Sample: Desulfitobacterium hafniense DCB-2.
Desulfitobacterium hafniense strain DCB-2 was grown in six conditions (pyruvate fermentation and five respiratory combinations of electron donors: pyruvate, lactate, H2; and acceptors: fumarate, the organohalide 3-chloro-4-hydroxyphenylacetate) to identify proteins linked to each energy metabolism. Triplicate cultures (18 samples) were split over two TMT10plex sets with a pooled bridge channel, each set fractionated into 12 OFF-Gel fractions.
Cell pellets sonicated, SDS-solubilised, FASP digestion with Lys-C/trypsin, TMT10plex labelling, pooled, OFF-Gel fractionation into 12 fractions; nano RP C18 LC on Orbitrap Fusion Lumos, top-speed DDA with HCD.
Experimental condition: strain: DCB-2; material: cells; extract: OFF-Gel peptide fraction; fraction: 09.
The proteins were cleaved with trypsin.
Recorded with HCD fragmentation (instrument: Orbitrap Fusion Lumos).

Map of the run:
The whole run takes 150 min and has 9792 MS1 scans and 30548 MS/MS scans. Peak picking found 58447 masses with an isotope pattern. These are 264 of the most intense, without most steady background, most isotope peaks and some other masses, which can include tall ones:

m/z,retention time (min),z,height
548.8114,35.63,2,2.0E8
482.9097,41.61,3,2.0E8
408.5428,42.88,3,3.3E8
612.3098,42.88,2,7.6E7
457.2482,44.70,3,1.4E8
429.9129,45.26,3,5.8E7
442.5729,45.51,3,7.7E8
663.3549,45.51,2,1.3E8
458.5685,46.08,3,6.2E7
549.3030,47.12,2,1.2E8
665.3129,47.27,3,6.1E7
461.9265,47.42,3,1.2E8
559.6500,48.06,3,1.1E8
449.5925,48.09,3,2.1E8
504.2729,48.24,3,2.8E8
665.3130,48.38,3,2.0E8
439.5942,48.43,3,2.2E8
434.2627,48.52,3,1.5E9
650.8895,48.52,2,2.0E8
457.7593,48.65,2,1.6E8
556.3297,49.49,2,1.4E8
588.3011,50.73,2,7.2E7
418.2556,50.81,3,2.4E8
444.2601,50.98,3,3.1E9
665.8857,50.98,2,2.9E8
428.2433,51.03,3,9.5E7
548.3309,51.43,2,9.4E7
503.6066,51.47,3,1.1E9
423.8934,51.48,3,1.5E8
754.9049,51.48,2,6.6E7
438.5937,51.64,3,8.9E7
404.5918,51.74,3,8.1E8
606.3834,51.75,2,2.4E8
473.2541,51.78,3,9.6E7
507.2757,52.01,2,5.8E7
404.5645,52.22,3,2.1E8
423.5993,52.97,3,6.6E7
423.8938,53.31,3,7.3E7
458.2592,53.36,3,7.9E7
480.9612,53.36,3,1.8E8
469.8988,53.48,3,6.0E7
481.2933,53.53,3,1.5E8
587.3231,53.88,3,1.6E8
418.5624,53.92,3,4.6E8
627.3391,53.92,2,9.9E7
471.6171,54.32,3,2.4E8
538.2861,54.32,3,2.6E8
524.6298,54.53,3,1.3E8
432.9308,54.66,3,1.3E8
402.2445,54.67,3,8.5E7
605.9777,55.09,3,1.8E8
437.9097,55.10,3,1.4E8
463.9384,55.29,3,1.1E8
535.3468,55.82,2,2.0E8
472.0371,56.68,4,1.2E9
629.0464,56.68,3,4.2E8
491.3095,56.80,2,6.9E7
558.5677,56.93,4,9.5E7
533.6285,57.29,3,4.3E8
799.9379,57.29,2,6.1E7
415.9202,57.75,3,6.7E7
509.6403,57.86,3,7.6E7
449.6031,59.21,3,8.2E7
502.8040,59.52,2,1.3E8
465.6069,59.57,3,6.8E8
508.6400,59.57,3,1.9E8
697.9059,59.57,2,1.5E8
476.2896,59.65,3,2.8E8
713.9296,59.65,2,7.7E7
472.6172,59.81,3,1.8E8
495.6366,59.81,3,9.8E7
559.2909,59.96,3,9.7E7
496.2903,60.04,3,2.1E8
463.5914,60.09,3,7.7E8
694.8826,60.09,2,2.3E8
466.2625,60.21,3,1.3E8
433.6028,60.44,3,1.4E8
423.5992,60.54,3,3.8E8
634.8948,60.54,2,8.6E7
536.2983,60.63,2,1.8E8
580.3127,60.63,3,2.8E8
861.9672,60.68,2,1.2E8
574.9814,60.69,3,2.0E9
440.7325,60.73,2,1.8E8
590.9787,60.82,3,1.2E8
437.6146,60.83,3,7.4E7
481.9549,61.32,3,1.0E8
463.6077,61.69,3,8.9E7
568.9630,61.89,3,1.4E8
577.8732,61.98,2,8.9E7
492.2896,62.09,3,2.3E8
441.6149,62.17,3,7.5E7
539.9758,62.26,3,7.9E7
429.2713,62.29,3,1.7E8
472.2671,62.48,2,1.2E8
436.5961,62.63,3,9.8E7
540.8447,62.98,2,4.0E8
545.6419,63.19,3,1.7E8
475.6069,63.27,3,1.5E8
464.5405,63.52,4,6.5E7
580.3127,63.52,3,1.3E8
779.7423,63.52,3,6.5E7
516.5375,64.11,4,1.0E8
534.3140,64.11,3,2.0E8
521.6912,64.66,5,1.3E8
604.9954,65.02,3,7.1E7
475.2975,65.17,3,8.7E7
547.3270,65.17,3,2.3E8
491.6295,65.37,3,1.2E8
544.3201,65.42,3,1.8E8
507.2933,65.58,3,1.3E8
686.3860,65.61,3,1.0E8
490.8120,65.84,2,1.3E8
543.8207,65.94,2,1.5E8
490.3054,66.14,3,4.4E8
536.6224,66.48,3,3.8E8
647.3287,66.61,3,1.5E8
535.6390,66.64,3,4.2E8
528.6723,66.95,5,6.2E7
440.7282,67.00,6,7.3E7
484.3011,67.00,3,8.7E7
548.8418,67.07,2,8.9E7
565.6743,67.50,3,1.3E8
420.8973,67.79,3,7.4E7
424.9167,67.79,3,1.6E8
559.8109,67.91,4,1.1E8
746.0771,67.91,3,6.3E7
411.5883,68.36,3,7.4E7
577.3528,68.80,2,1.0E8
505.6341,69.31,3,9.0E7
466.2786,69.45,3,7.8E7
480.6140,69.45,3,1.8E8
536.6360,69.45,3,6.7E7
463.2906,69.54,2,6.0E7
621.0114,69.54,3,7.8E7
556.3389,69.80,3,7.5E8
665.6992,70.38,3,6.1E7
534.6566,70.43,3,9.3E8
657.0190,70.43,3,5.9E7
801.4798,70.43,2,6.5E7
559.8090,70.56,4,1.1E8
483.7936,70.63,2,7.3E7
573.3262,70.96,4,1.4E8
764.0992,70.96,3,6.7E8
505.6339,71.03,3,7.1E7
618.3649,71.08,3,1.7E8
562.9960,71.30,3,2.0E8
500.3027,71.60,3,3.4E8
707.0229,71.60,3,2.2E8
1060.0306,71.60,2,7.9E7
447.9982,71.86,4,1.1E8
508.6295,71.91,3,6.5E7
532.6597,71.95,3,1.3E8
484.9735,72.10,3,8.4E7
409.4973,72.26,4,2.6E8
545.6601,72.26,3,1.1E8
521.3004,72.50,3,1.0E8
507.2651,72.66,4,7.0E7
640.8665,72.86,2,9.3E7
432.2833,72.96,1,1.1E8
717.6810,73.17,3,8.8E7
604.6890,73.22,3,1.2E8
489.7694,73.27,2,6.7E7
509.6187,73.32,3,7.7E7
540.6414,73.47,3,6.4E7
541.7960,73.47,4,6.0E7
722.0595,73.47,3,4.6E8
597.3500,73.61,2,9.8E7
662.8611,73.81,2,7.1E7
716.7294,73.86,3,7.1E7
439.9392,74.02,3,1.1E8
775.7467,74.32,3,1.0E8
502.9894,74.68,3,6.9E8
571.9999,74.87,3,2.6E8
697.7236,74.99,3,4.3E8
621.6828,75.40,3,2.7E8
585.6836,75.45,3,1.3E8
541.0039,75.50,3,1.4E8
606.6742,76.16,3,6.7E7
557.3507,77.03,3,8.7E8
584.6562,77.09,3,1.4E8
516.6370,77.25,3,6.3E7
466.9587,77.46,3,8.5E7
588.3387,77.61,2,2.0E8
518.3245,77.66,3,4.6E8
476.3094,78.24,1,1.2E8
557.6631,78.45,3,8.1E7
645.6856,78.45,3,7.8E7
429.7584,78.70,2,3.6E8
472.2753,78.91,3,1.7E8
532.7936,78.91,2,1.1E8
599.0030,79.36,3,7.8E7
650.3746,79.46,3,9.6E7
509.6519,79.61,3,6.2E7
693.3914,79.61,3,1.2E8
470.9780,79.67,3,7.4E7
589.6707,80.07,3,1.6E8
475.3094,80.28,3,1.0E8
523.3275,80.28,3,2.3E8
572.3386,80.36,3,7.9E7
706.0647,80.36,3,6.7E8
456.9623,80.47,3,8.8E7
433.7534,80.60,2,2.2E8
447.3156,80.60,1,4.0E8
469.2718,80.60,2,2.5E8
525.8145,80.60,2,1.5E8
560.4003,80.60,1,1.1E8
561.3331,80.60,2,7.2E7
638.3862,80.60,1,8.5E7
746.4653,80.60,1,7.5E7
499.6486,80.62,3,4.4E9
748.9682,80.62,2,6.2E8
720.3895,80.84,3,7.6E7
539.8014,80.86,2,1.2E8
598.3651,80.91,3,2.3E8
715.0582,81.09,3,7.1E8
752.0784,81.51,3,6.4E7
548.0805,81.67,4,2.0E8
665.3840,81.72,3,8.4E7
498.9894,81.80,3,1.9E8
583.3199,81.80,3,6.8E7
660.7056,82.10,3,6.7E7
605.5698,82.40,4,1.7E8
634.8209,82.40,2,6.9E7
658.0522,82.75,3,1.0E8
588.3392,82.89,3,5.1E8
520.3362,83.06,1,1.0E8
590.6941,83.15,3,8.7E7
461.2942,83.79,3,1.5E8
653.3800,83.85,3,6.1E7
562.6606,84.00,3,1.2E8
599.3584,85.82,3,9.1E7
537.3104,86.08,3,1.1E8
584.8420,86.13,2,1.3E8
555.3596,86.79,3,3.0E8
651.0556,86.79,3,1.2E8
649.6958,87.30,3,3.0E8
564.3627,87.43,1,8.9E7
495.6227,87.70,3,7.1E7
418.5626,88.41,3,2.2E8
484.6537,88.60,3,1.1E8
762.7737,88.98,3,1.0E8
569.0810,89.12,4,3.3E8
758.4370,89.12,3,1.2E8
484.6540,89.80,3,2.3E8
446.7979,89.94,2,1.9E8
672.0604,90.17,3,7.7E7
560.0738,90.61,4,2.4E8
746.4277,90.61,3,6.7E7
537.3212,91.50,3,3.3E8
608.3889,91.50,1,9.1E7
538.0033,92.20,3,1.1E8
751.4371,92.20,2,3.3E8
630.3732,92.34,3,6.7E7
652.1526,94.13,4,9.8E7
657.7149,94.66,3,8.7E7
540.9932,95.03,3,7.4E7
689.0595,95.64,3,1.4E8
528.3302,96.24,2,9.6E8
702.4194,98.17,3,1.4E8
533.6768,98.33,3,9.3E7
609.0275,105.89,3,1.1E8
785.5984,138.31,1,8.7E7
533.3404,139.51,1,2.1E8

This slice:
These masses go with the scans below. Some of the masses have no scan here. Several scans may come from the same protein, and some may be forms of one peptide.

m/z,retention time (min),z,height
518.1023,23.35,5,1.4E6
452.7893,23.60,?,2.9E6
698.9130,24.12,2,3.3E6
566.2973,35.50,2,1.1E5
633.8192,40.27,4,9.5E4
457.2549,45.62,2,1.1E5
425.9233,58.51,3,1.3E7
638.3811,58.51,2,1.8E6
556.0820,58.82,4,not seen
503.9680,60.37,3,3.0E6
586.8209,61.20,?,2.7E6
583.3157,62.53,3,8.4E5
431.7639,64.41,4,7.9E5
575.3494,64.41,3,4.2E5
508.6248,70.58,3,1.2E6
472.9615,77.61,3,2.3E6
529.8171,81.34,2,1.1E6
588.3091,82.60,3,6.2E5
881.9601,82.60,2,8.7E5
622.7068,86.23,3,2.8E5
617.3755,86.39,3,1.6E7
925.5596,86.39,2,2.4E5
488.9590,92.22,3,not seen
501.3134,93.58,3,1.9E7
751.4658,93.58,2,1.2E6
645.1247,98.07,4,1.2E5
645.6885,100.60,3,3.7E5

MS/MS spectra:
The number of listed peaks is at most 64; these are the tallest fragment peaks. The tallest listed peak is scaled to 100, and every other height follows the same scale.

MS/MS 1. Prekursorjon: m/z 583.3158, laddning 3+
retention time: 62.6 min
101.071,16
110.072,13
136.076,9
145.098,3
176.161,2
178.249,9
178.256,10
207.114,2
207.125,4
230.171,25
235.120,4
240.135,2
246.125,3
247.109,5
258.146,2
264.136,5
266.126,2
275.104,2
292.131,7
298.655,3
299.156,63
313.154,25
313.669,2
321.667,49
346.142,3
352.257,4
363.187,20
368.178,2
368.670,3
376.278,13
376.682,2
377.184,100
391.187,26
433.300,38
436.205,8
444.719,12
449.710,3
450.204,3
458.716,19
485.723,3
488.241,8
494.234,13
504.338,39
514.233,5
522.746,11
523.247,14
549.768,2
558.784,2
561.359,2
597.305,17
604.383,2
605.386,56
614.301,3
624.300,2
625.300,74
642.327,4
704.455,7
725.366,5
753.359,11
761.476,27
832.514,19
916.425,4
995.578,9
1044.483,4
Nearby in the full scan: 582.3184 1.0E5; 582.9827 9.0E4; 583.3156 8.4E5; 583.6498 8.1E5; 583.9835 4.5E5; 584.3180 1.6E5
Fragment assignments: -
Candidate: no peptide assigned

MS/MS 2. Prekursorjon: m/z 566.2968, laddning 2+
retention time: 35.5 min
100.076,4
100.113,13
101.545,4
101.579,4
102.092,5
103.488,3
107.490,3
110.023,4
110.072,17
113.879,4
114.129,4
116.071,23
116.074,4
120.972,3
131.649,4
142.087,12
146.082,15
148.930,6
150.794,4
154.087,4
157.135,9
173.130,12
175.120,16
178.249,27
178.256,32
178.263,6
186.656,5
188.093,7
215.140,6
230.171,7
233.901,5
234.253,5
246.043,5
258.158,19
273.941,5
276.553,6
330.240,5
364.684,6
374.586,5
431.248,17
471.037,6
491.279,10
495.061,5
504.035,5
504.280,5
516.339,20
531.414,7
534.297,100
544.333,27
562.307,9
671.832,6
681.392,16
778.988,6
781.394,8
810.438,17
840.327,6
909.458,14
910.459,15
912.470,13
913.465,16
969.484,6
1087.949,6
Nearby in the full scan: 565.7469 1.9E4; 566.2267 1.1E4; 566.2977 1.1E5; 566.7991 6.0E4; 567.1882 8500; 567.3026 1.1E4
Fragment assignments: 175.120 [y1+]; 431.248 [b3+]; 544.333 [b4+]; 681.392 [b5+]; 810.438 [b6+]; 258.158 [y2-CH4SO+]; 516.339 [a4+]; 534.297 [prec-CH4SO++]; 110.072 [imm. H]; 230.171 [intact tag]
Candidate: (tmt)-GSGIHEM(ox)R
Certainty: 98%

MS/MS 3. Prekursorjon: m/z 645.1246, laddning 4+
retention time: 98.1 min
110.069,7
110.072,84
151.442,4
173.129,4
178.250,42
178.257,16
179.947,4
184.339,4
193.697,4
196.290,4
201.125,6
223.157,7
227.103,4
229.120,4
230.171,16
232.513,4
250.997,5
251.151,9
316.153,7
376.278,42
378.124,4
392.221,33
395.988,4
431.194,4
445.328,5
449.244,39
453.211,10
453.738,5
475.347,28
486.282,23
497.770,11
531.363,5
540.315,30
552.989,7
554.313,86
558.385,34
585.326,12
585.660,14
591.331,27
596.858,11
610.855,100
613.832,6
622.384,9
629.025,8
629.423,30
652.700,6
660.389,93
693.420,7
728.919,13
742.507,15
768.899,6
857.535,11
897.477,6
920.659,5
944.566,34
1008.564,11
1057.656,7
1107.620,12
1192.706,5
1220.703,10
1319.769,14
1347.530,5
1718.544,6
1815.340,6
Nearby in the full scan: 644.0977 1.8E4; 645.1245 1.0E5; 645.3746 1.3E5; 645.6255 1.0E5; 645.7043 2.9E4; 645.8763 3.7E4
Fragment assignments: 376.278 [y1+]; 475.347 [y2+]; 622.384 [y3+]; 693.420 [y4+]; 1008.564 [y7+]; 392.221 [b5++]; 897.477 [b6+]; 449.244 [b6++]; 497.770 [b7++]; 1107.620 [b8+]; 554.313 [b8++]; 1220.703 [b9+]; 610.855 [b9++]; 1319.769 [b10+]; 660.389 [b10++]; 728.919 [b11++]; 486.282 [b11+++]; 552.989 [b13+++]; 591.331 [b14+++]; 629.025 [b15+++]; 652.700 [b16+++]; 558.385 [y3-CH4SO+]; 629.423 [y4-CH4SO+]; 742.507 [y5-CH4SO+]; 857.535 [y6-CH4SO+]; 944.566 [y7-CH4SO+]; 1057.656 [y8-CH4SO+]; 1192.706 [a9+]; 173.129 [internal IS-CO]; 201.125 [internal IS]; 223.157 [internal HI-CO]; 229.120 [internal DL]; 251.151 [internal HI]; 316.153 [internal ISD]; 453.211 [internal HISD]; 110.072 [imm. H]; 230.171 [intact tag]
Candidate: (tmt)-GRPQDNPLIVHISDLAM(ox)VK(tmt)
Certainty: 99%

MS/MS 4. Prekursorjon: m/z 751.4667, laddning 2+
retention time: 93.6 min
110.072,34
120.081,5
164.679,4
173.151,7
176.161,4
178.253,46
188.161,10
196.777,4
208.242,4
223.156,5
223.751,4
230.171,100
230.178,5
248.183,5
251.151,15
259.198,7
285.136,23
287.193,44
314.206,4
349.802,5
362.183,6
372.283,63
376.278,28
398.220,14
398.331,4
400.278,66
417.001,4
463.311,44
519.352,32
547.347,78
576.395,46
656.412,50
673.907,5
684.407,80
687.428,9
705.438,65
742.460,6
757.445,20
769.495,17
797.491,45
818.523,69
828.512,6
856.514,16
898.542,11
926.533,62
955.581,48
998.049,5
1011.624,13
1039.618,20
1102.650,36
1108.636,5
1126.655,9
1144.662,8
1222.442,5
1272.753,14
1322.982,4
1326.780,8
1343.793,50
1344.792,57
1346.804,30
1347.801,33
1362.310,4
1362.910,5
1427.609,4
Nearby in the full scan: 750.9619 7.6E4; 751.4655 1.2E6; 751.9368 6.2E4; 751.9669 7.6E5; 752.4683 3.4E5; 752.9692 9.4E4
Fragment assignments: 376.278 [y1+]; 463.311 [y2+]; 576.395 [y3+]; 705.438 [y4+]; 818.523 [y5+]; 955.581 [y6+]; 1102.650 [y7+]; 287.193 [b1+]; 400.278 [b2+]; 547.347 [b3+]; 684.407 [b4+]; 797.491 [b5+]; 926.533 [b6+]; 1039.618 [b7+]; 1126.655 [b8+]; 687.428 [y4-H2O+]; 1108.636 [b8-H2O+]; 259.198 [a1+]; 372.283 [a2+]; 519.352 [a3+]; 656.412 [a4+]; 769.495 [a5+]; 898.542 [a6+]; 1011.624 [a7+]; 742.460 [prec-H2O++]; 223.156 [internal HL-CO]; 251.151 [internal HL]; 285.136 [internal FH]; 398.220 [internal IFH]; 110.072 [imm. H]; 120.081 [imm. F]; 230.171 [intact tag]
Candidate: (tmt)-GIFHLELSK(tmt)
Certainty: 99%

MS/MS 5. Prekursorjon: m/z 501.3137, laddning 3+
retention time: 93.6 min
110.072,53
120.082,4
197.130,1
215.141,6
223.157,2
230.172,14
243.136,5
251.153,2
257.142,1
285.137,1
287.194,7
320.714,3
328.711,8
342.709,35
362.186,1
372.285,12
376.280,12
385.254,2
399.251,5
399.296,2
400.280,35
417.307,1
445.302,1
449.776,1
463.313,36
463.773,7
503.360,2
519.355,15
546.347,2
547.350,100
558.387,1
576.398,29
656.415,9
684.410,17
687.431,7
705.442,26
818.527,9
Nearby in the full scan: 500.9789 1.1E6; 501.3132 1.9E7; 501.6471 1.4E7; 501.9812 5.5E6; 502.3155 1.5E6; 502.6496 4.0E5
Same neutral mass as scan 4, in a different charge state and at about the same time. The peaks in common include scan 4's b2+, b3+, b4+, y1+, y2+, y3+, y4+ and y5+.
Fragment assignments: 376.280 [y1+]; 463.313 [y2+]; 576.398 [y3+]; 705.442 [y4+]; 818.527 [y5+]; 287.194 [b1+]; 400.280 [b2+]; 547.350 [b3+]; 684.410 [b4+]; 342.709 [b4++]; 399.251 [b5++]; 463.773 [b6++]; 445.302 [y2-H2O+]; 223.157 [y2-H2O++]; 558.387 [y3-H2O+]; 687.431 [y4-H2O+]; 372.285 [a2+]; 519.355 [a3+]; 656.415 [a4+]; 215.141 [internal LE-CO]; 243.136 [internal LE]; 251.153 [internal HL]; 257.142 [internal FH-CO]; 285.137 [internal FH]; 110.072 [imm. H]; 120.082 [imm. F]; 230.172 [intact tag]
Candidate: (tmt)-GIFHLELSK(tmt)
Certainty: 99%

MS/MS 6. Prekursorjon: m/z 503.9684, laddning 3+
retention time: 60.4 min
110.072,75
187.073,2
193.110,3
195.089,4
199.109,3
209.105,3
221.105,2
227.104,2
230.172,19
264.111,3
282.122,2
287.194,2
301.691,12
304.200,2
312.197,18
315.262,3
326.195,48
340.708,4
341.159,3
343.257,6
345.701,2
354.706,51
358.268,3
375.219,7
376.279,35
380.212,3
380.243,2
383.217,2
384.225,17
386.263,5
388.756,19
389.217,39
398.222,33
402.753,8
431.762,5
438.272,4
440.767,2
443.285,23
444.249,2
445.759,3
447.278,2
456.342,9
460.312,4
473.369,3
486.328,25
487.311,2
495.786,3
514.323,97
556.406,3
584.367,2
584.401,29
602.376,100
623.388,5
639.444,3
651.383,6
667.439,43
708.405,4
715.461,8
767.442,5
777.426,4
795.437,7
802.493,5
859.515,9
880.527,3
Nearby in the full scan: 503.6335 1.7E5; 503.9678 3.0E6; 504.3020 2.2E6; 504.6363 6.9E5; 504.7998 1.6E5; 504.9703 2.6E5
Fragment assignments: 376.279 [y1+]; 602.376 [y3+]; 301.691 [y3++]; 715.461 [y4+]; 802.493 [y5+]; 859.515 [y6+]; 287.194 [b1+]; 386.263 [b2+]; 443.285 [b3+]; 514.323 [b4+]; 651.383 [b5+]; 326.195 [b5++]; 708.405 [b6+]; 354.706 [b6++]; 795.437 [b7+]; 398.222 [b7++]; 487.311 [y2-H2O+]; 584.367 [y3-H2O+]; 345.701 [b6-H2O++]; 777.426 [b7-H2O+]; 389.217 [b7-H2O++]; 445.759 [b8-H2O++]; 358.268 [a2+]; 486.328 [a4+]; 623.388 [a5+]; 767.442 [a7+]; 195.089 [internal HG]; 199.109 [internal PQ(deam)-CO]; 209.105 [internal AH]; 227.104 [internal PQ(deam)]; 264.111 [internal HGS-H2O]; 282.122 [internal HGS]; 110.072 [imm. H]; 230.172 [intact tag]
Candidate: (tmt)-GVGAHGSLPQ(deam)K(tmt)
Certainty: 90%

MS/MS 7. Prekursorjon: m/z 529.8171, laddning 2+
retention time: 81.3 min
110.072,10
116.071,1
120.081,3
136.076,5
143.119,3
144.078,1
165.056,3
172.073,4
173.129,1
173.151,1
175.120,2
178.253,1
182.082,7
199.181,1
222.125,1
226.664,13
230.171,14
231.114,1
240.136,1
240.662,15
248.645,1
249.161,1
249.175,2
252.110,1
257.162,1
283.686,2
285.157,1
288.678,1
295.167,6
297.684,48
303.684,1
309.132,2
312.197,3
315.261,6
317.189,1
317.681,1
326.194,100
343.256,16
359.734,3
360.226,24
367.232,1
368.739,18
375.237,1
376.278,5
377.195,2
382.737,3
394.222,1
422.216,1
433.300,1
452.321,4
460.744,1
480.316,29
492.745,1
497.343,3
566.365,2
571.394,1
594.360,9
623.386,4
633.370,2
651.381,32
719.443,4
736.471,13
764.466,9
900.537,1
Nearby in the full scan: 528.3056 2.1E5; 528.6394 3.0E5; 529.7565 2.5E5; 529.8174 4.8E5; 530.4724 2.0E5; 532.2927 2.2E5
Fragment assignments: 182.082 [y1+]; 295.167 [y2+]; 343.256 [b1+]; 480.316 [b2+]; 594.360 [b3+]; 651.381 [b4+]; 326.194 [b4++]; 764.466 [b5+]; 382.737 [b5++]; 633.370 [b4-H2O+]; 317.189 [b4-H2O++]; 317.681 [b4-NH3++]; 315.261 [a1+]; 452.321 [a2+]; 566.365 [a3+]; 623.386 [a4+]; 736.471 [a5+]; 144.078 [internal NG-CO]; 172.073 [internal NG]; 252.110 [internal HN]; 285.157 [internal NGI]; 309.132 [internal HNG]; 422.216 [internal HNGI]; 110.072 [imm. H]; 136.076 [imm. Y]; 230.171 [intact tag]
Candidate: (tmt)-LHNGILY
Certainty: 98%

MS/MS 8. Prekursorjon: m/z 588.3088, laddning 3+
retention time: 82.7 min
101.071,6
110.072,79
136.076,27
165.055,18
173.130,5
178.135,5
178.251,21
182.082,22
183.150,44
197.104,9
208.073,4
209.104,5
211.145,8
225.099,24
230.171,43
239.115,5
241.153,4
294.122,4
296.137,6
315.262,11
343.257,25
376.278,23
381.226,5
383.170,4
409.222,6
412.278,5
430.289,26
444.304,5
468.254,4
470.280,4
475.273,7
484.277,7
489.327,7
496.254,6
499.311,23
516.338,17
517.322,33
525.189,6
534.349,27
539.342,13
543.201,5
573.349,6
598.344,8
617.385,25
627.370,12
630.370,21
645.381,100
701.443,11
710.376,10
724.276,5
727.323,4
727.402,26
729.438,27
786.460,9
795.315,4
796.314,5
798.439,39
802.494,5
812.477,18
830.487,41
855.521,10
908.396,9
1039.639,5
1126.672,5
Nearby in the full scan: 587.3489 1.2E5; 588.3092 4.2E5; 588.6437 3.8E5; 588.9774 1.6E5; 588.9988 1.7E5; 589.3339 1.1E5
Fragment assignments: 182.082 [y1+]; 724.276 [y6+]; 795.315 [y7+]; 908.396 [y8+]; 343.257 [b1+]; 430.289 [b2+]; 517.322 [b3+]; 645.381 [b4+]; 855.521 [b6+]; 1039.639 [b8+]; 1126.672 [b9+]; 412.278 [b2-H2O+]; 499.311 [b3-H2O+]; 627.370 [b4-H2O+]; 315.262 [a1+]; 489.327 [a3+]; 617.385 [a4+]; 183.150 [internal PI-CO]; 197.104 [internal SH-CO]; 211.145 [internal PI]; 225.099 [internal SH]; 296.137 [internal ASH]; 383.170 [internal ASHS]; 409.222 [internal LASH]; 101.071 [imm. Q]; 110.072 [imm. H]; 136.076 [imm. Y]; 230.171 [intact tag]
Candidate: (tmt)-LSSQPILASHSC(cam)AY
Certainty: 99%

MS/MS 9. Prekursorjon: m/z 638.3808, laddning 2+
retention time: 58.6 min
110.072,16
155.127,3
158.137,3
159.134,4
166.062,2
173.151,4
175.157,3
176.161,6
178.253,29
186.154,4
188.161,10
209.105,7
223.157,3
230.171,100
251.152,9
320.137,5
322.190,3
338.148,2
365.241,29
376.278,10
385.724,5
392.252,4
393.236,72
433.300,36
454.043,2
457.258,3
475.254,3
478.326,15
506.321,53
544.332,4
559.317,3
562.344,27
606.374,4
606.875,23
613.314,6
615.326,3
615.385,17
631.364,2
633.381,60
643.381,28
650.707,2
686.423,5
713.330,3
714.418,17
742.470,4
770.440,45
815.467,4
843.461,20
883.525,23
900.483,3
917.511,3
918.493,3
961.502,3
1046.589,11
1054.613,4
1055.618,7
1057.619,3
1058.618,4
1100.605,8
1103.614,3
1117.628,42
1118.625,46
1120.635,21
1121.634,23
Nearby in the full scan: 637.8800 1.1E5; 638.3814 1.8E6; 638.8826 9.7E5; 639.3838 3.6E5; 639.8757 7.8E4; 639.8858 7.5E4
Fragment assignments: 376.278 [y1+]; 433.300 [y2+]; 562.344 [y3+]; 633.381 [y4+]; 770.440 [y5+]; 385.724 [y5++]; 883.525 [y6+]; 393.236 [b1+]; 506.321 [b2+]; 643.381 [b3+]; 714.418 [b4+]; 843.461 [b5+]; 900.483 [b6+]; 544.332 [y3-H2O+]; 365.241 [a1+]; 478.326 [a2+]; 615.385 [a3+]; 686.423 [a4+]; 815.467 [a5+]; 209.105 [internal HA]; 223.157 [internal LH-CO]; 251.152 [internal LH]; 320.137 [internal HAE-H2O]; 322.190 [internal LHA]; 338.148 [internal HAE]; 110.072 [imm. H]; 230.171 [intact tag]
Candidate: (tmt)-YLHAEGK(tmt)
Certainty: 99%

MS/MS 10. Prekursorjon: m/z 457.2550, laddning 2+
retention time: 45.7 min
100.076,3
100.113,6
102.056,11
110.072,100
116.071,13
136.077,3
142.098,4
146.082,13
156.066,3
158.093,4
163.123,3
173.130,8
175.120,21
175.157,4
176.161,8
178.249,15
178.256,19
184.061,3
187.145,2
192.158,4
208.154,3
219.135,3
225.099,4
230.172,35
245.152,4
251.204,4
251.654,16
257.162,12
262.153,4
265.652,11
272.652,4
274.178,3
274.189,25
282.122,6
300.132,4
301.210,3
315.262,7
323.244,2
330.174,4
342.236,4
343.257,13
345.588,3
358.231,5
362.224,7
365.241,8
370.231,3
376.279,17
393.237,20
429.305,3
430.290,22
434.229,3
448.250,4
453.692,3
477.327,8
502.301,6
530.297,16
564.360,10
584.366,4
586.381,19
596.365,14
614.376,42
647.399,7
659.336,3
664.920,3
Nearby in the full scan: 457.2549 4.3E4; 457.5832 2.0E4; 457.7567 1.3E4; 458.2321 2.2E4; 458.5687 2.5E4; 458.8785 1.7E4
Fragment assignments: 300.132 [y3+]; 343.257 [b1+]; 430.290 [b2+]; 614.376 [b4+]; 282.122 [y3-H2O+]; 596.365 [b4-H2O+]; 315.262 [a1+]; 448.250 [prec-H2O++]; 110.072 [imm. H]; 230.172 [intact tag]
Candidate: (tmt)-ISPSHSG
Certainty: 70%

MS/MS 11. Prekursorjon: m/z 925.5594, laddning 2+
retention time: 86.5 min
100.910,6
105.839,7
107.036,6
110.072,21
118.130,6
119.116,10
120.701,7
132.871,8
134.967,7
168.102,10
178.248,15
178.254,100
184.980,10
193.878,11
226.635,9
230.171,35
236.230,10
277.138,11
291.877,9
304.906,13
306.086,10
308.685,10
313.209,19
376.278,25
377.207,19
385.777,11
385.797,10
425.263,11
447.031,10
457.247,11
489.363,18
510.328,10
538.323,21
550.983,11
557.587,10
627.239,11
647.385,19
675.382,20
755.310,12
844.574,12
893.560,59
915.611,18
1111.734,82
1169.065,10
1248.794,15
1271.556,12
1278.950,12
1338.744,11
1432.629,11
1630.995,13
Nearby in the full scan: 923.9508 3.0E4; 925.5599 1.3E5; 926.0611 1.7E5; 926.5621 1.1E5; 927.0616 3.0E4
Fragment assignments: 376.278 [y1+]; 489.363 [y2+]; 844.574 [y5+]; 915.611 [y6+]; 1111.734 [y8+]; 1248.794 [y9+]; 377.207 [b1+]; 538.323 [b3-CH4SO+]; 675.382 [b4-CH4SO+]; 893.560 [prec-CH4SO++]; 110.072 [imm. H]; 230.171 [intact tag]
Candidate: (tmt)-M(ox)PQHPVALELIK(tmt)
Certainty: 99%

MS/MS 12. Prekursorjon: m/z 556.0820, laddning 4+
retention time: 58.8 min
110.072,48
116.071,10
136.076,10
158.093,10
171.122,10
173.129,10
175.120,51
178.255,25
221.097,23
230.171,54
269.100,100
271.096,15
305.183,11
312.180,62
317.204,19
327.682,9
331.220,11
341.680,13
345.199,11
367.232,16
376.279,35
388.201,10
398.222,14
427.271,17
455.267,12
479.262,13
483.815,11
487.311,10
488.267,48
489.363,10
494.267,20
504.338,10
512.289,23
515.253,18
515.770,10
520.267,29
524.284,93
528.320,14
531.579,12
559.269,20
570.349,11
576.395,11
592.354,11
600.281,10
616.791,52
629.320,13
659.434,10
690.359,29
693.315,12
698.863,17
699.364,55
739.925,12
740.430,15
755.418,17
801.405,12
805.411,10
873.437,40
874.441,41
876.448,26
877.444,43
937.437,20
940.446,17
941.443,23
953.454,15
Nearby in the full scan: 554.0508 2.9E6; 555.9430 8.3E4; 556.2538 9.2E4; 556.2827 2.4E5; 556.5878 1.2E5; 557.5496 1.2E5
Fragment assignments: 376.279 [y1+]; 504.338 [y2+]; 427.271 [b3++]; 483.815 [b4++]; 739.925 [b10++]; 487.311 [y2-NH3+]; 110.072 [imm. H]; 230.171 [intact tag]; 740.430 [b10++ 13C]
Candidate: (tmt)-K(tmt)HELPAGTADAPAQK(tmt)
Certainty: 85%
Alternatives: (tmt)-HK(tmt)ELPAGTADAPAQK(tmt) - 5%
Two adjacent residues could be the other way round.

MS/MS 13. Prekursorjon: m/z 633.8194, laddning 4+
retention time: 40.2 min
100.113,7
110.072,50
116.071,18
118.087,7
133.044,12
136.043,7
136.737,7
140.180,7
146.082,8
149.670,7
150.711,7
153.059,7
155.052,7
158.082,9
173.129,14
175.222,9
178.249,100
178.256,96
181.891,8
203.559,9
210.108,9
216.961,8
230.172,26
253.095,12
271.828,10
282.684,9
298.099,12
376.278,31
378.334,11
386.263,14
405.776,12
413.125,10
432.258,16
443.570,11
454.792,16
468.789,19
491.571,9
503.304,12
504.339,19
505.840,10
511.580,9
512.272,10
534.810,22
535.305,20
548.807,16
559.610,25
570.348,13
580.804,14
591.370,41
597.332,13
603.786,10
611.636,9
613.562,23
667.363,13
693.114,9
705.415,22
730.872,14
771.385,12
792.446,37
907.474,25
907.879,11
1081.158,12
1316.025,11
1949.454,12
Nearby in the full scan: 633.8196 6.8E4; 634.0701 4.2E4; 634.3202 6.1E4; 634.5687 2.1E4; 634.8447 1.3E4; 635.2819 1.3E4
Fragment assignments: 376.278 [y1+]; 504.339 [y2+]; 591.370 [y3+]; 705.415 [y4+]; 792.446 [y5+]; 907.474 [y6+]; 432.258 [b3++]; 580.804 [b5++]; 443.570 [b7+++]; 413.125 [internal C(cam)HD]; 110.072 [imm. H]; 133.044 [imm. C(cam)]; 230.172 [intact tag]
Candidate: (tmt)-K(tmt)M(ox)EHC(cam)PAC(cam)HDSNSQK(tmt)
Certainty: 99%

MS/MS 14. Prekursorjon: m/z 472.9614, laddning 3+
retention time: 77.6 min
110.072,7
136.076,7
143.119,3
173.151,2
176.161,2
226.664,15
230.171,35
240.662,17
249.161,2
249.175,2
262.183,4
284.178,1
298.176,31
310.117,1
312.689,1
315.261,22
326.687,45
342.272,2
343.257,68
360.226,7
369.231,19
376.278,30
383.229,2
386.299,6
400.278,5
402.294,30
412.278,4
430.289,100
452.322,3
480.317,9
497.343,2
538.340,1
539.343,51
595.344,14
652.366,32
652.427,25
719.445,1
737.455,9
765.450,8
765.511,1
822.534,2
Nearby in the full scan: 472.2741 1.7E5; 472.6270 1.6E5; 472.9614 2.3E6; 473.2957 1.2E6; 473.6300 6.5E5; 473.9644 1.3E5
Fragment assignments: 376.278 [y1+]; 539.343 [y2+]; 652.427 [y3+]; 765.511 [y4+]; 822.534 [y5+]; 343.257 [b1+]; 480.317 [b2+]; 240.662 [b2++]; 595.344 [b3+]; 298.176 [b3++]; 652.366 [b4+]; 326.687 [b4++]; 765.450 [b5+]; 383.229 [b5++]; 315.261 [a1+]; 452.322 [a2+]; 737.455 [a5+]; 310.117 [internal HN(deam)G]; 110.072 [imm. H]; 136.076 [imm. Y]; 230.171 [intact tag]
Candidate: (tmt)-LHN(deam)GILYK(tmt)
Certainty: 99%

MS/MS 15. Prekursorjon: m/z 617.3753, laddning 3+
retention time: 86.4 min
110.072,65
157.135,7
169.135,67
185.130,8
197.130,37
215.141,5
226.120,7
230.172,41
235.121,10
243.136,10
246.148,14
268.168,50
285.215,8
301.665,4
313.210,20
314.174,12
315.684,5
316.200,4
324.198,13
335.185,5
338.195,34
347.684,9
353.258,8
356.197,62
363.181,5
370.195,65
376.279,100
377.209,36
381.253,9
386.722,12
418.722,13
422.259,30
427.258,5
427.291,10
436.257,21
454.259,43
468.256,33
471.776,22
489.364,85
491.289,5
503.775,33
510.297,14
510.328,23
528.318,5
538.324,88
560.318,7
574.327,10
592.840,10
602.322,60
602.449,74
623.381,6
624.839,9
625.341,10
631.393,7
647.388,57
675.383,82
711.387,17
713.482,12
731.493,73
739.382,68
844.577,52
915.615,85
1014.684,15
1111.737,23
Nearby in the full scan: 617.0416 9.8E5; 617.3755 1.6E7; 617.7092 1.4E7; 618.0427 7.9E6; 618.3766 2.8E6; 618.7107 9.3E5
The same neutral mass as scan 11, at another charge and at about the same time. Shared peaks include that scan's b1+, y1+, y2+, y5+, y6+ and y8+.
Fragment assignments: 376.279 [y1+]; 489.364 [y2+]; 602.449 [y3+]; 731.493 [y4+]; 844.577 [y5+]; 915.615 [y6+]; 1014.684 [y7+]; 1111.737 [y8+]; 377.209 [b1+]; 602.322 [b3+]; 739.382 [b4+]; 370.195 [b4++]; 418.722 [b5++]; 468.256 [b6++]; 503.775 [b7++]; 560.318 [b8++]; 624.839 [b9++]; 713.482 [y4-H2O+]; 538.324 [b3-CH4SO+]; 675.383 [b4-CH4SO+]; 574.327 [a3+]; 711.387 [a4+]; 157.135 [internal AL-CO]; 169.135 [internal PV-CO]; 185.130 [internal AL]; 197.130 [internal PV]; 215.141 [internal LE-CO]; 226.120 [internal PQ]; 235.121 [internal HP]; 243.136 [internal LE]; 268.168 [internal PVA]; 314.174 [internal ALE]; 363.181 [internal PQH]; 381.253 [internal PVAL]; 427.258 [internal ALEL]; 510.297 [internal PVALE]; 623.381 [internal PVALEL]; 110.072 [imm. H]; 230.172 [intact tag]; 625.341 [b9++ 13C]
Candidate: (tmt)-M(ox)PQHPVALELIK(tmt)
Certainty: 99%

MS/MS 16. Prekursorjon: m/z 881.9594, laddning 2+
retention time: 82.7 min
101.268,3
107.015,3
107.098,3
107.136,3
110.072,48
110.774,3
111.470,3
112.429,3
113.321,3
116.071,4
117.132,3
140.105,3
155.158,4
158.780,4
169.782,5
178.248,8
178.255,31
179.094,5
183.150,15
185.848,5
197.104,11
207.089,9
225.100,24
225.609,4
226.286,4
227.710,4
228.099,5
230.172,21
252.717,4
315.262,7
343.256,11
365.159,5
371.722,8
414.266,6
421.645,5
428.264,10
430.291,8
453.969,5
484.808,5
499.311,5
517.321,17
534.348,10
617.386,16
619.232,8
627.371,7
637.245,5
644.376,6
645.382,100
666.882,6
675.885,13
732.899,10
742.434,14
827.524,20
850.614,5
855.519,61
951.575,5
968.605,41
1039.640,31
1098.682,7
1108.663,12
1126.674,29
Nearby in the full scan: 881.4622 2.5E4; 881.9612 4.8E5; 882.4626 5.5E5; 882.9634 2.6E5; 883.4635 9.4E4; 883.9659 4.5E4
Same neutral mass as scan 8, at another charge and at about the same time. Recurring here: that scan's b1+, b2+, b3+, b4+, b6+, b8+ and b9+.
Fragment assignments: 637.245 [y5+]; 343.256 [b1+]; 430.291 [b2+]; 517.321 [b3+]; 645.382 [b4+]; 742.434 [b5+]; 855.519 [b6+]; 968.605 [b7+]; 1039.640 [b8+]; 1126.674 [b9+]; 675.885 [b11++]; 619.232 [y5-H2O+]; 499.311 [b3-H2O+]; 627.371 [b4-H2O+]; 951.575 [b7-NH3+]; 1108.663 [b9-H2O+]; 666.882 [b11-H2O++]; 315.262 [a1+]; 617.386 [a4+]; 827.524 [a6+]; 1098.682 [a9+]; 197.104 [internal SH-CO]; 207.089 [internal SH-H2O]; 225.100 [internal SH]; 110.072 [imm. H]; 230.172 [intact tag]
Candidate: (tmt)-LSSQPILASHSC(cam)AY
Certainty: 99%

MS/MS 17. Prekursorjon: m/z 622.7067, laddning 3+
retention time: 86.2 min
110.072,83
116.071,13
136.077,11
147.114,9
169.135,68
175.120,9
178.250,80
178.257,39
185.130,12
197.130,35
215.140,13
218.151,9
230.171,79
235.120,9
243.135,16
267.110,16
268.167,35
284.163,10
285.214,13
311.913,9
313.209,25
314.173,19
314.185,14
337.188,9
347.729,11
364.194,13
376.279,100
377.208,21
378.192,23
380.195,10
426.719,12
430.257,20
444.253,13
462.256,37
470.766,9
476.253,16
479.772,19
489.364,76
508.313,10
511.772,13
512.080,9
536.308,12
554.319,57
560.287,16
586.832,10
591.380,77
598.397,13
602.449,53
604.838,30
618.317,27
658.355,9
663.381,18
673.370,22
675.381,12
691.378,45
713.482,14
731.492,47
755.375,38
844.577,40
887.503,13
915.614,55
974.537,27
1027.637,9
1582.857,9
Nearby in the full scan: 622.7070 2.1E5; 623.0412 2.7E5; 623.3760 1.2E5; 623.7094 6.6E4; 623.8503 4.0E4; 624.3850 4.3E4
Relative to scan 11, the neutral mass is about 15.99 Da heavier. The peaks in common include scan 11's b1+, y1+, y2+, y5+ and y6+.
Fragment assignments: 376.279 [y1+]; 489.364 [y2+]; 602.449 [y3+]; 731.492 [y4+]; 844.577 [y5+]; 915.614 [y6+]; 377.208 [b1+]; 618.317 [b3+]; 755.375 [b4+]; 378.192 [b4++]; 426.719 [b5++]; 476.253 [b6++]; 511.772 [b7++]; 713.482 [y4-H2O+]; 554.319 [b3-CH4SO+]; 691.378 [b4-CH4SO+]; 887.503 [b6-CH4SO+]; 268.167 [internal PVA]; 314.173 [internal ALE]; 110.072 [imm. H]; 230.171 [intact tag]
Candidate: (tmt)-M(ox)P(ox)QHPVALELIK(tmt)
Certainty: 70%

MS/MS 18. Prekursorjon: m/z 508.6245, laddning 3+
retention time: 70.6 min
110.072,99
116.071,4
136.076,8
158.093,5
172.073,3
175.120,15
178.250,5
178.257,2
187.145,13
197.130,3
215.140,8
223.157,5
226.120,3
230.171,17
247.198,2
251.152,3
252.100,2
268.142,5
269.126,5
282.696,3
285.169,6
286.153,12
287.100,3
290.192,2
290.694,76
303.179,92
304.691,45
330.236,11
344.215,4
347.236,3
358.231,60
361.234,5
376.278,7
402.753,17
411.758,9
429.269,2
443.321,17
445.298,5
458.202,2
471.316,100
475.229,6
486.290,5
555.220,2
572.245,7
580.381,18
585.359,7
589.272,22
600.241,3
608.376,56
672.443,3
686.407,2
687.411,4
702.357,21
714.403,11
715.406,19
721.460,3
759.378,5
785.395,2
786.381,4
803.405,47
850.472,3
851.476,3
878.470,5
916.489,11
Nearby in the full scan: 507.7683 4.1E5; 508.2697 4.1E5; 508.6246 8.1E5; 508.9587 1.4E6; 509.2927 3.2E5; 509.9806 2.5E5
Fragment assignments: 175.120 [y1+]; 303.179 [y2+]; 475.229 [y4+]; 589.272 [y5+]; 702.357 [y6+]; 803.405 [y7+]; 916.489 [y8+]; 358.231 [b1+]; 471.316 [b2+]; 608.376 [b3+]; 304.691 [b3++]; 721.460 [b4+]; 361.234 [b4++]; 411.758 [b5++]; 158.093 [y1-NH3+]; 285.169 [y2-H2O+]; 286.153 [y2-NH3+]; 458.202 [y4-NH3+]; 572.245 [y5-NH3+]; 785.395 [y7-H2O+]; 786.381 [y7-NH3+]; 402.753 [b5-H2O++]; 330.236 [a1+]; 443.321 [a2+]; 580.381 [a3+]; 172.073 [internal NG]; 187.145 [internal IT-CO]; 197.130 [internal IT-H2O]; 215.140 [internal IT]; 223.157 [internal LH-CO]; 251.152 [internal LH]; 287.100 [internal NGD]; 110.072 [imm. H]; 230.171 [intact tag]
Candidate: (tmt)-QLHITLNGDQR
Certainty: 99%

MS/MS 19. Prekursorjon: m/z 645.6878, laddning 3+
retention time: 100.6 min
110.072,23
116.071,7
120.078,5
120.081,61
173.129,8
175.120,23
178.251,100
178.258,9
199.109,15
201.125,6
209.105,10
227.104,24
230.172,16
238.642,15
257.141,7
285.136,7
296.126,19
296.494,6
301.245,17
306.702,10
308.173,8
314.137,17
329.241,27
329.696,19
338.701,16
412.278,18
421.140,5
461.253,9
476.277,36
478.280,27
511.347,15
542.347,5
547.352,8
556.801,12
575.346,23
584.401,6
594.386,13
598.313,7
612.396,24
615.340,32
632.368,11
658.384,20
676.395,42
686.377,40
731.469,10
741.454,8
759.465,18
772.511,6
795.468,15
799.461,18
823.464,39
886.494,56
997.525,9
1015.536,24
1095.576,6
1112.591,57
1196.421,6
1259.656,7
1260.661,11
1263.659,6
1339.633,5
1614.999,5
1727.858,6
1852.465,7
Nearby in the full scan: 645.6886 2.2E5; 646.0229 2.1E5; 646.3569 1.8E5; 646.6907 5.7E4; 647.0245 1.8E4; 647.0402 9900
Fragment assignments: 175.120 [y1+]; 478.280 [y4+]; 615.340 [y5+]; 308.173 [y5++]; 686.377 [y6+]; 799.461 [y7+]; 886.494 [y8+]; 1015.536 [y9+]; 1112.591 [y10+]; 556.801 [y10++]; 1259.656 [y11+]; 329.241 [b1+]; 476.277 [b2+]; 575.346 [b3+]; 676.395 [b4+]; 823.464 [b5+]; 461.253 [y4-NH3+]; 598.313 [y5-NH3+]; 997.525 [y9-H2O+]; 412.278 [b2-CH4SO+]; 511.347 [b3-CH4SO+]; 612.396 [b4-CH4SO+]; 658.384 [b4-H2O+]; 759.465 [b5-CH4SO+]; 301.245 [a1+]; 547.352 [a3+]; 795.468 [a5+]; 173.129 [internal VT-CO]; 199.109 [internal PE-CO]; 201.125 [internal VT]; 209.105 [internal AH]; 227.104 [internal PE]; 257.141 [internal HF-CO]; 285.136 [internal HF]; 296.126 [internal PES-H2O]; 314.137 [internal PES]; 110.072 [imm. H]; 120.081 [imm. F]; 230.172 [intact tag]
Candidate: (tmt)-VM(ox)VTFPESIAHFGVR
Certainty: 99%

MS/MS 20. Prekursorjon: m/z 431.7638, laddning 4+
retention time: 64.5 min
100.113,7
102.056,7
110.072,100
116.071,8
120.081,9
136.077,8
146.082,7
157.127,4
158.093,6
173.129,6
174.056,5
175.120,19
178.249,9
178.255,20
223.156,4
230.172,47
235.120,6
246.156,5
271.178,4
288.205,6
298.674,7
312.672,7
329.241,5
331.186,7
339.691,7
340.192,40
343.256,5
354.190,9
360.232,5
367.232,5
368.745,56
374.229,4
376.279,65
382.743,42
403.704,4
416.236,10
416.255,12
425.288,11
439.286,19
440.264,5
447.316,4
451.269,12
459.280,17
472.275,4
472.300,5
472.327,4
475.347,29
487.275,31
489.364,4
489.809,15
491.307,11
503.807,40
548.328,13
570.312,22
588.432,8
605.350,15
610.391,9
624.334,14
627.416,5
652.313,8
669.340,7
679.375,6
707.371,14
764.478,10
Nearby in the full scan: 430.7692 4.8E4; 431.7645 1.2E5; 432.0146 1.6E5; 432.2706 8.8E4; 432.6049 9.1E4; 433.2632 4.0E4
Fragment assignments: 376.279 [y1+]; 491.307 [y2+]; 246.156 [y2++]; 548.328 [y3+]; 605.350 [y4+]; 627.416 [b3+]; 764.478 [b4+]; 382.743 [b4++]; 439.286 [b5++]; 503.807 [b6++]; 472.275 [y7-NH3++]; 610.391 [b3-NH3+]; 374.229 [b4-NH3++]; 102.056 [imm. E]; 110.072 [imm. H]; 230.172 [intact tag]
Candidate: (tmt)-RIQHIELGGDK(tmt)
Certainty: 99%

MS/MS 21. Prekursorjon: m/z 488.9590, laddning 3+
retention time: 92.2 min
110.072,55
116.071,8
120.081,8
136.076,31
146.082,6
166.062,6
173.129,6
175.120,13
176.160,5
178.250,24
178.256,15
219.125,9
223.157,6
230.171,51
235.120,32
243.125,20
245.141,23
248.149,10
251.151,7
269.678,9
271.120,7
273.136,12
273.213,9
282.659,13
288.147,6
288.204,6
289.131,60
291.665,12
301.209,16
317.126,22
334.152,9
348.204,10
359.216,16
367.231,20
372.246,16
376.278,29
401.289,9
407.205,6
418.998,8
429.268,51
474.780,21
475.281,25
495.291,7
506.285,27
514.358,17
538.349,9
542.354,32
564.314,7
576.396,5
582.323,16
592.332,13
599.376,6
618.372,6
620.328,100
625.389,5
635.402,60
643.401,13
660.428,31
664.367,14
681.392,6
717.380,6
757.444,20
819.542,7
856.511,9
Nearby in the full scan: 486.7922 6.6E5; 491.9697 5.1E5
Fragment assignments: 175.120 [y1+]; 288.204 [y2+]; 401.289 [y3+]; 538.349 [y4+]; 269.678 [y4++]; 635.402 [y5+]; 359.216 [b1+]; 506.285 [b2+]; 620.328 [b3+]; 717.380 [b4+]; 618.372 [y5-NH3+]; 592.332 [a3+]; 348.204 [internal LPH]; 110.072 [imm. H]; 120.081 [imm. F]; 230.171 [intact tag]
Candidate: (tmt)-Q(deam)FNPLPHLIR
Certainty: 99%

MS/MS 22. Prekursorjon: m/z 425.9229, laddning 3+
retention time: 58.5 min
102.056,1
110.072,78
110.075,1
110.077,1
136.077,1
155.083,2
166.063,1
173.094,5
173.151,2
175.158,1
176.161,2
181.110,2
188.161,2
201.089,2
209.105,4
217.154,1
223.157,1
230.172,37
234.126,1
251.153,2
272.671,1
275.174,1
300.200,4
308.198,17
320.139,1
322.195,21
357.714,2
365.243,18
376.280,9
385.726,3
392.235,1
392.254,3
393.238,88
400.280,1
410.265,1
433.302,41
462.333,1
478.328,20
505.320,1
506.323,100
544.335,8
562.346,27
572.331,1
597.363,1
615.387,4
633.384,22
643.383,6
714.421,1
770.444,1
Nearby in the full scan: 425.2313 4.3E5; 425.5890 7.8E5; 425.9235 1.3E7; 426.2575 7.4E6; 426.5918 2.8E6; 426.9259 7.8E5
The same neutral mass as scan 9, at another charge and at about the same time. The peaks in common include scan 9's b3+, b4+, y1+, y2+, y3+, y4+, y5+ and y5++.
Fragment assignments: 376.280 [y1+]; 433.302 [y2+]; 217.154 [y2++]; 562.346 [y3+]; 633.384 [y4+]; 770.444 [y5+]; 385.726 [y5++]; 393.238 [b1+]; 506.323 [b2+]; 643.383 [b3+]; 322.195 [b3++]; 714.421 [b4+]; 357.714 [b4++]; 544.335 [y3-H2O+]; 272.671 [y3-H2O++]; 365.243 [a1+]; 478.328 [a2+]; 615.387 [a3+]; 173.094 [internal AE-CO]; 181.110 [internal HA-CO]; 201.089 [internal AE]; 209.105 [internal HA]; 223.157 [internal LH-CO]; 251.153 [internal LH]; 102.056 [imm. E]; 110.072 [imm. H]; 136.077 [imm. Y]; 230.172 [intact tag]
Candidate: (tmt)-YLHAEGK(tmt)
Certainty: 99%

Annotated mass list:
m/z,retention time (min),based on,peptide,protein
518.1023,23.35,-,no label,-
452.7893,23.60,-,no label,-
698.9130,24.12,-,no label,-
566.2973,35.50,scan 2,(tmt)-GSGIHEM(ox)R,Radical SAM domain protein (B8FQD8)
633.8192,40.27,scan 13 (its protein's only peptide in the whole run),(tmt)-K(tmt)M(ox)EHC(cam)PAC(cam)HDSNSQK(tmt),CsoR family transcriptional regulator (B8FRI4) (rests on one peptide)
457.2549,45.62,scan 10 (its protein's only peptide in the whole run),(tmt)-ISPSHSG (uncertain),"Stage 0 sporulation protein A homolog (B8FSN9), if the peptide is right (rests on one peptide)"
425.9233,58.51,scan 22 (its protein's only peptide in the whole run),(tmt)-YLHAEGK(tmt),FHA domain containing protein (B8FS77) (rests on one peptide)
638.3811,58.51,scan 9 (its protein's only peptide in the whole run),(tmt)-YLHAEGK(tmt),FHA domain containing protein (B8FS77) (rests on one peptide)
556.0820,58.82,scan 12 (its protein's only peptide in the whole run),(tmt)-K(tmt)HELPAGTADAPAQK(tmt),Major facilitator superfamily MFS_1 (B8FW99) (rests on one peptide)
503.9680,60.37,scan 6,(tmt)-GVGAHGSLPQ(deam)K(tmt),Dipeptidase (B8FX75)
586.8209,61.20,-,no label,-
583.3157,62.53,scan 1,no label,-
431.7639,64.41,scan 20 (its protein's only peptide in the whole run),(tmt)-RIQHIELGGDK(tmt),Ferredoxin (B8FUQ7) (rests on one peptide)
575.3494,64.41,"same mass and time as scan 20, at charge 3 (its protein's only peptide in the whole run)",(tmt)-RIQHIELGGDK(tmt),Ferredoxin (B8FUQ7) (rests on one peptide)
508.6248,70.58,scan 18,(tmt)-QLHITLNGDQR,Radical SAM domain protein (B8FQD8)
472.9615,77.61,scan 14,(tmt)-LHN(deam)GILYK(tmt),Radical SAM domain protein (B8FTU4)
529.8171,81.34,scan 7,(tmt)-LHNGILY,Radical SAM domain protein (B8FTU4)
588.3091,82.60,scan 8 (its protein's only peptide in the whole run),(tmt)-LSSQPILASHSC(cam)AY,Membrane dipeptidase (B8G062) (rests on one peptide)
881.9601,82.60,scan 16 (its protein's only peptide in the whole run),(tmt)-LSSQPILASHSC(cam)AY,Membrane dipeptidase (B8G062) (rests on one peptide)
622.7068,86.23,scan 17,(tmt)-M(ox)P(ox)QHPVALELIK(tmt) (uncertain),"Threonylcarbamoyl-AMP synthase (B8FZ74), if the peptide is right"
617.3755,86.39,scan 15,(tmt)-M(ox)PQHPVALELIK(tmt),Threonylcarbamoyl-AMP synthase (B8FZ74)
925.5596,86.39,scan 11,(tmt)-M(ox)PQHPVALELIK(tmt),Threonylcarbamoyl-AMP synthase (B8FZ74)
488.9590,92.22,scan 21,(tmt)-Q(deam)FNPLPHLIR,Dipeptidase (B8FX75)
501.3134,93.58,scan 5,(tmt)-GIFHLELSK(tmt),Dipeptidase (B8FX75)
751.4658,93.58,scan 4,(tmt)-GIFHLELSK(tmt),Dipeptidase (B8FX75)
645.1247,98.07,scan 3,(tmt)-GRPQDNPLIVHISDLAM(ox)VK(tmt),Threonylcarbamoyl-AMP synthase (B8FZ74)
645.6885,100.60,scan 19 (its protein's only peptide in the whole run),(tmt)-VM(ox)VTFPESIAHFGVR,murG (rests on one peptide)

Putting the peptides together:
- Scans 2 and 18: 2 peptides of Radical SAM domain protein (Dhaf_1782, B8FQD8). These scans cover residues 265-272 and 300-310 of its 404 residues.
- Scans 3, 11 and 15: 2 peptides of Threonylcarbamoyl-AMP synthase (Dhaf_4831, B8FZ74). These scans cover residues 59-77 and 124-135 of its 348 residues. Scan 17 may belong here too.
- Scans 4, 5, 6 and 21: 3 peptides of Dipeptidase (Dhaf_2770, B8FX75). These scans cover residues 187-205 and 265-275 of its 467 residues.
- Scans 7 and 14: 2 peptides of Radical SAM domain protein (Dhaf_4178, B8FTU4). These scans cover residues 367-374 of its 440 residues.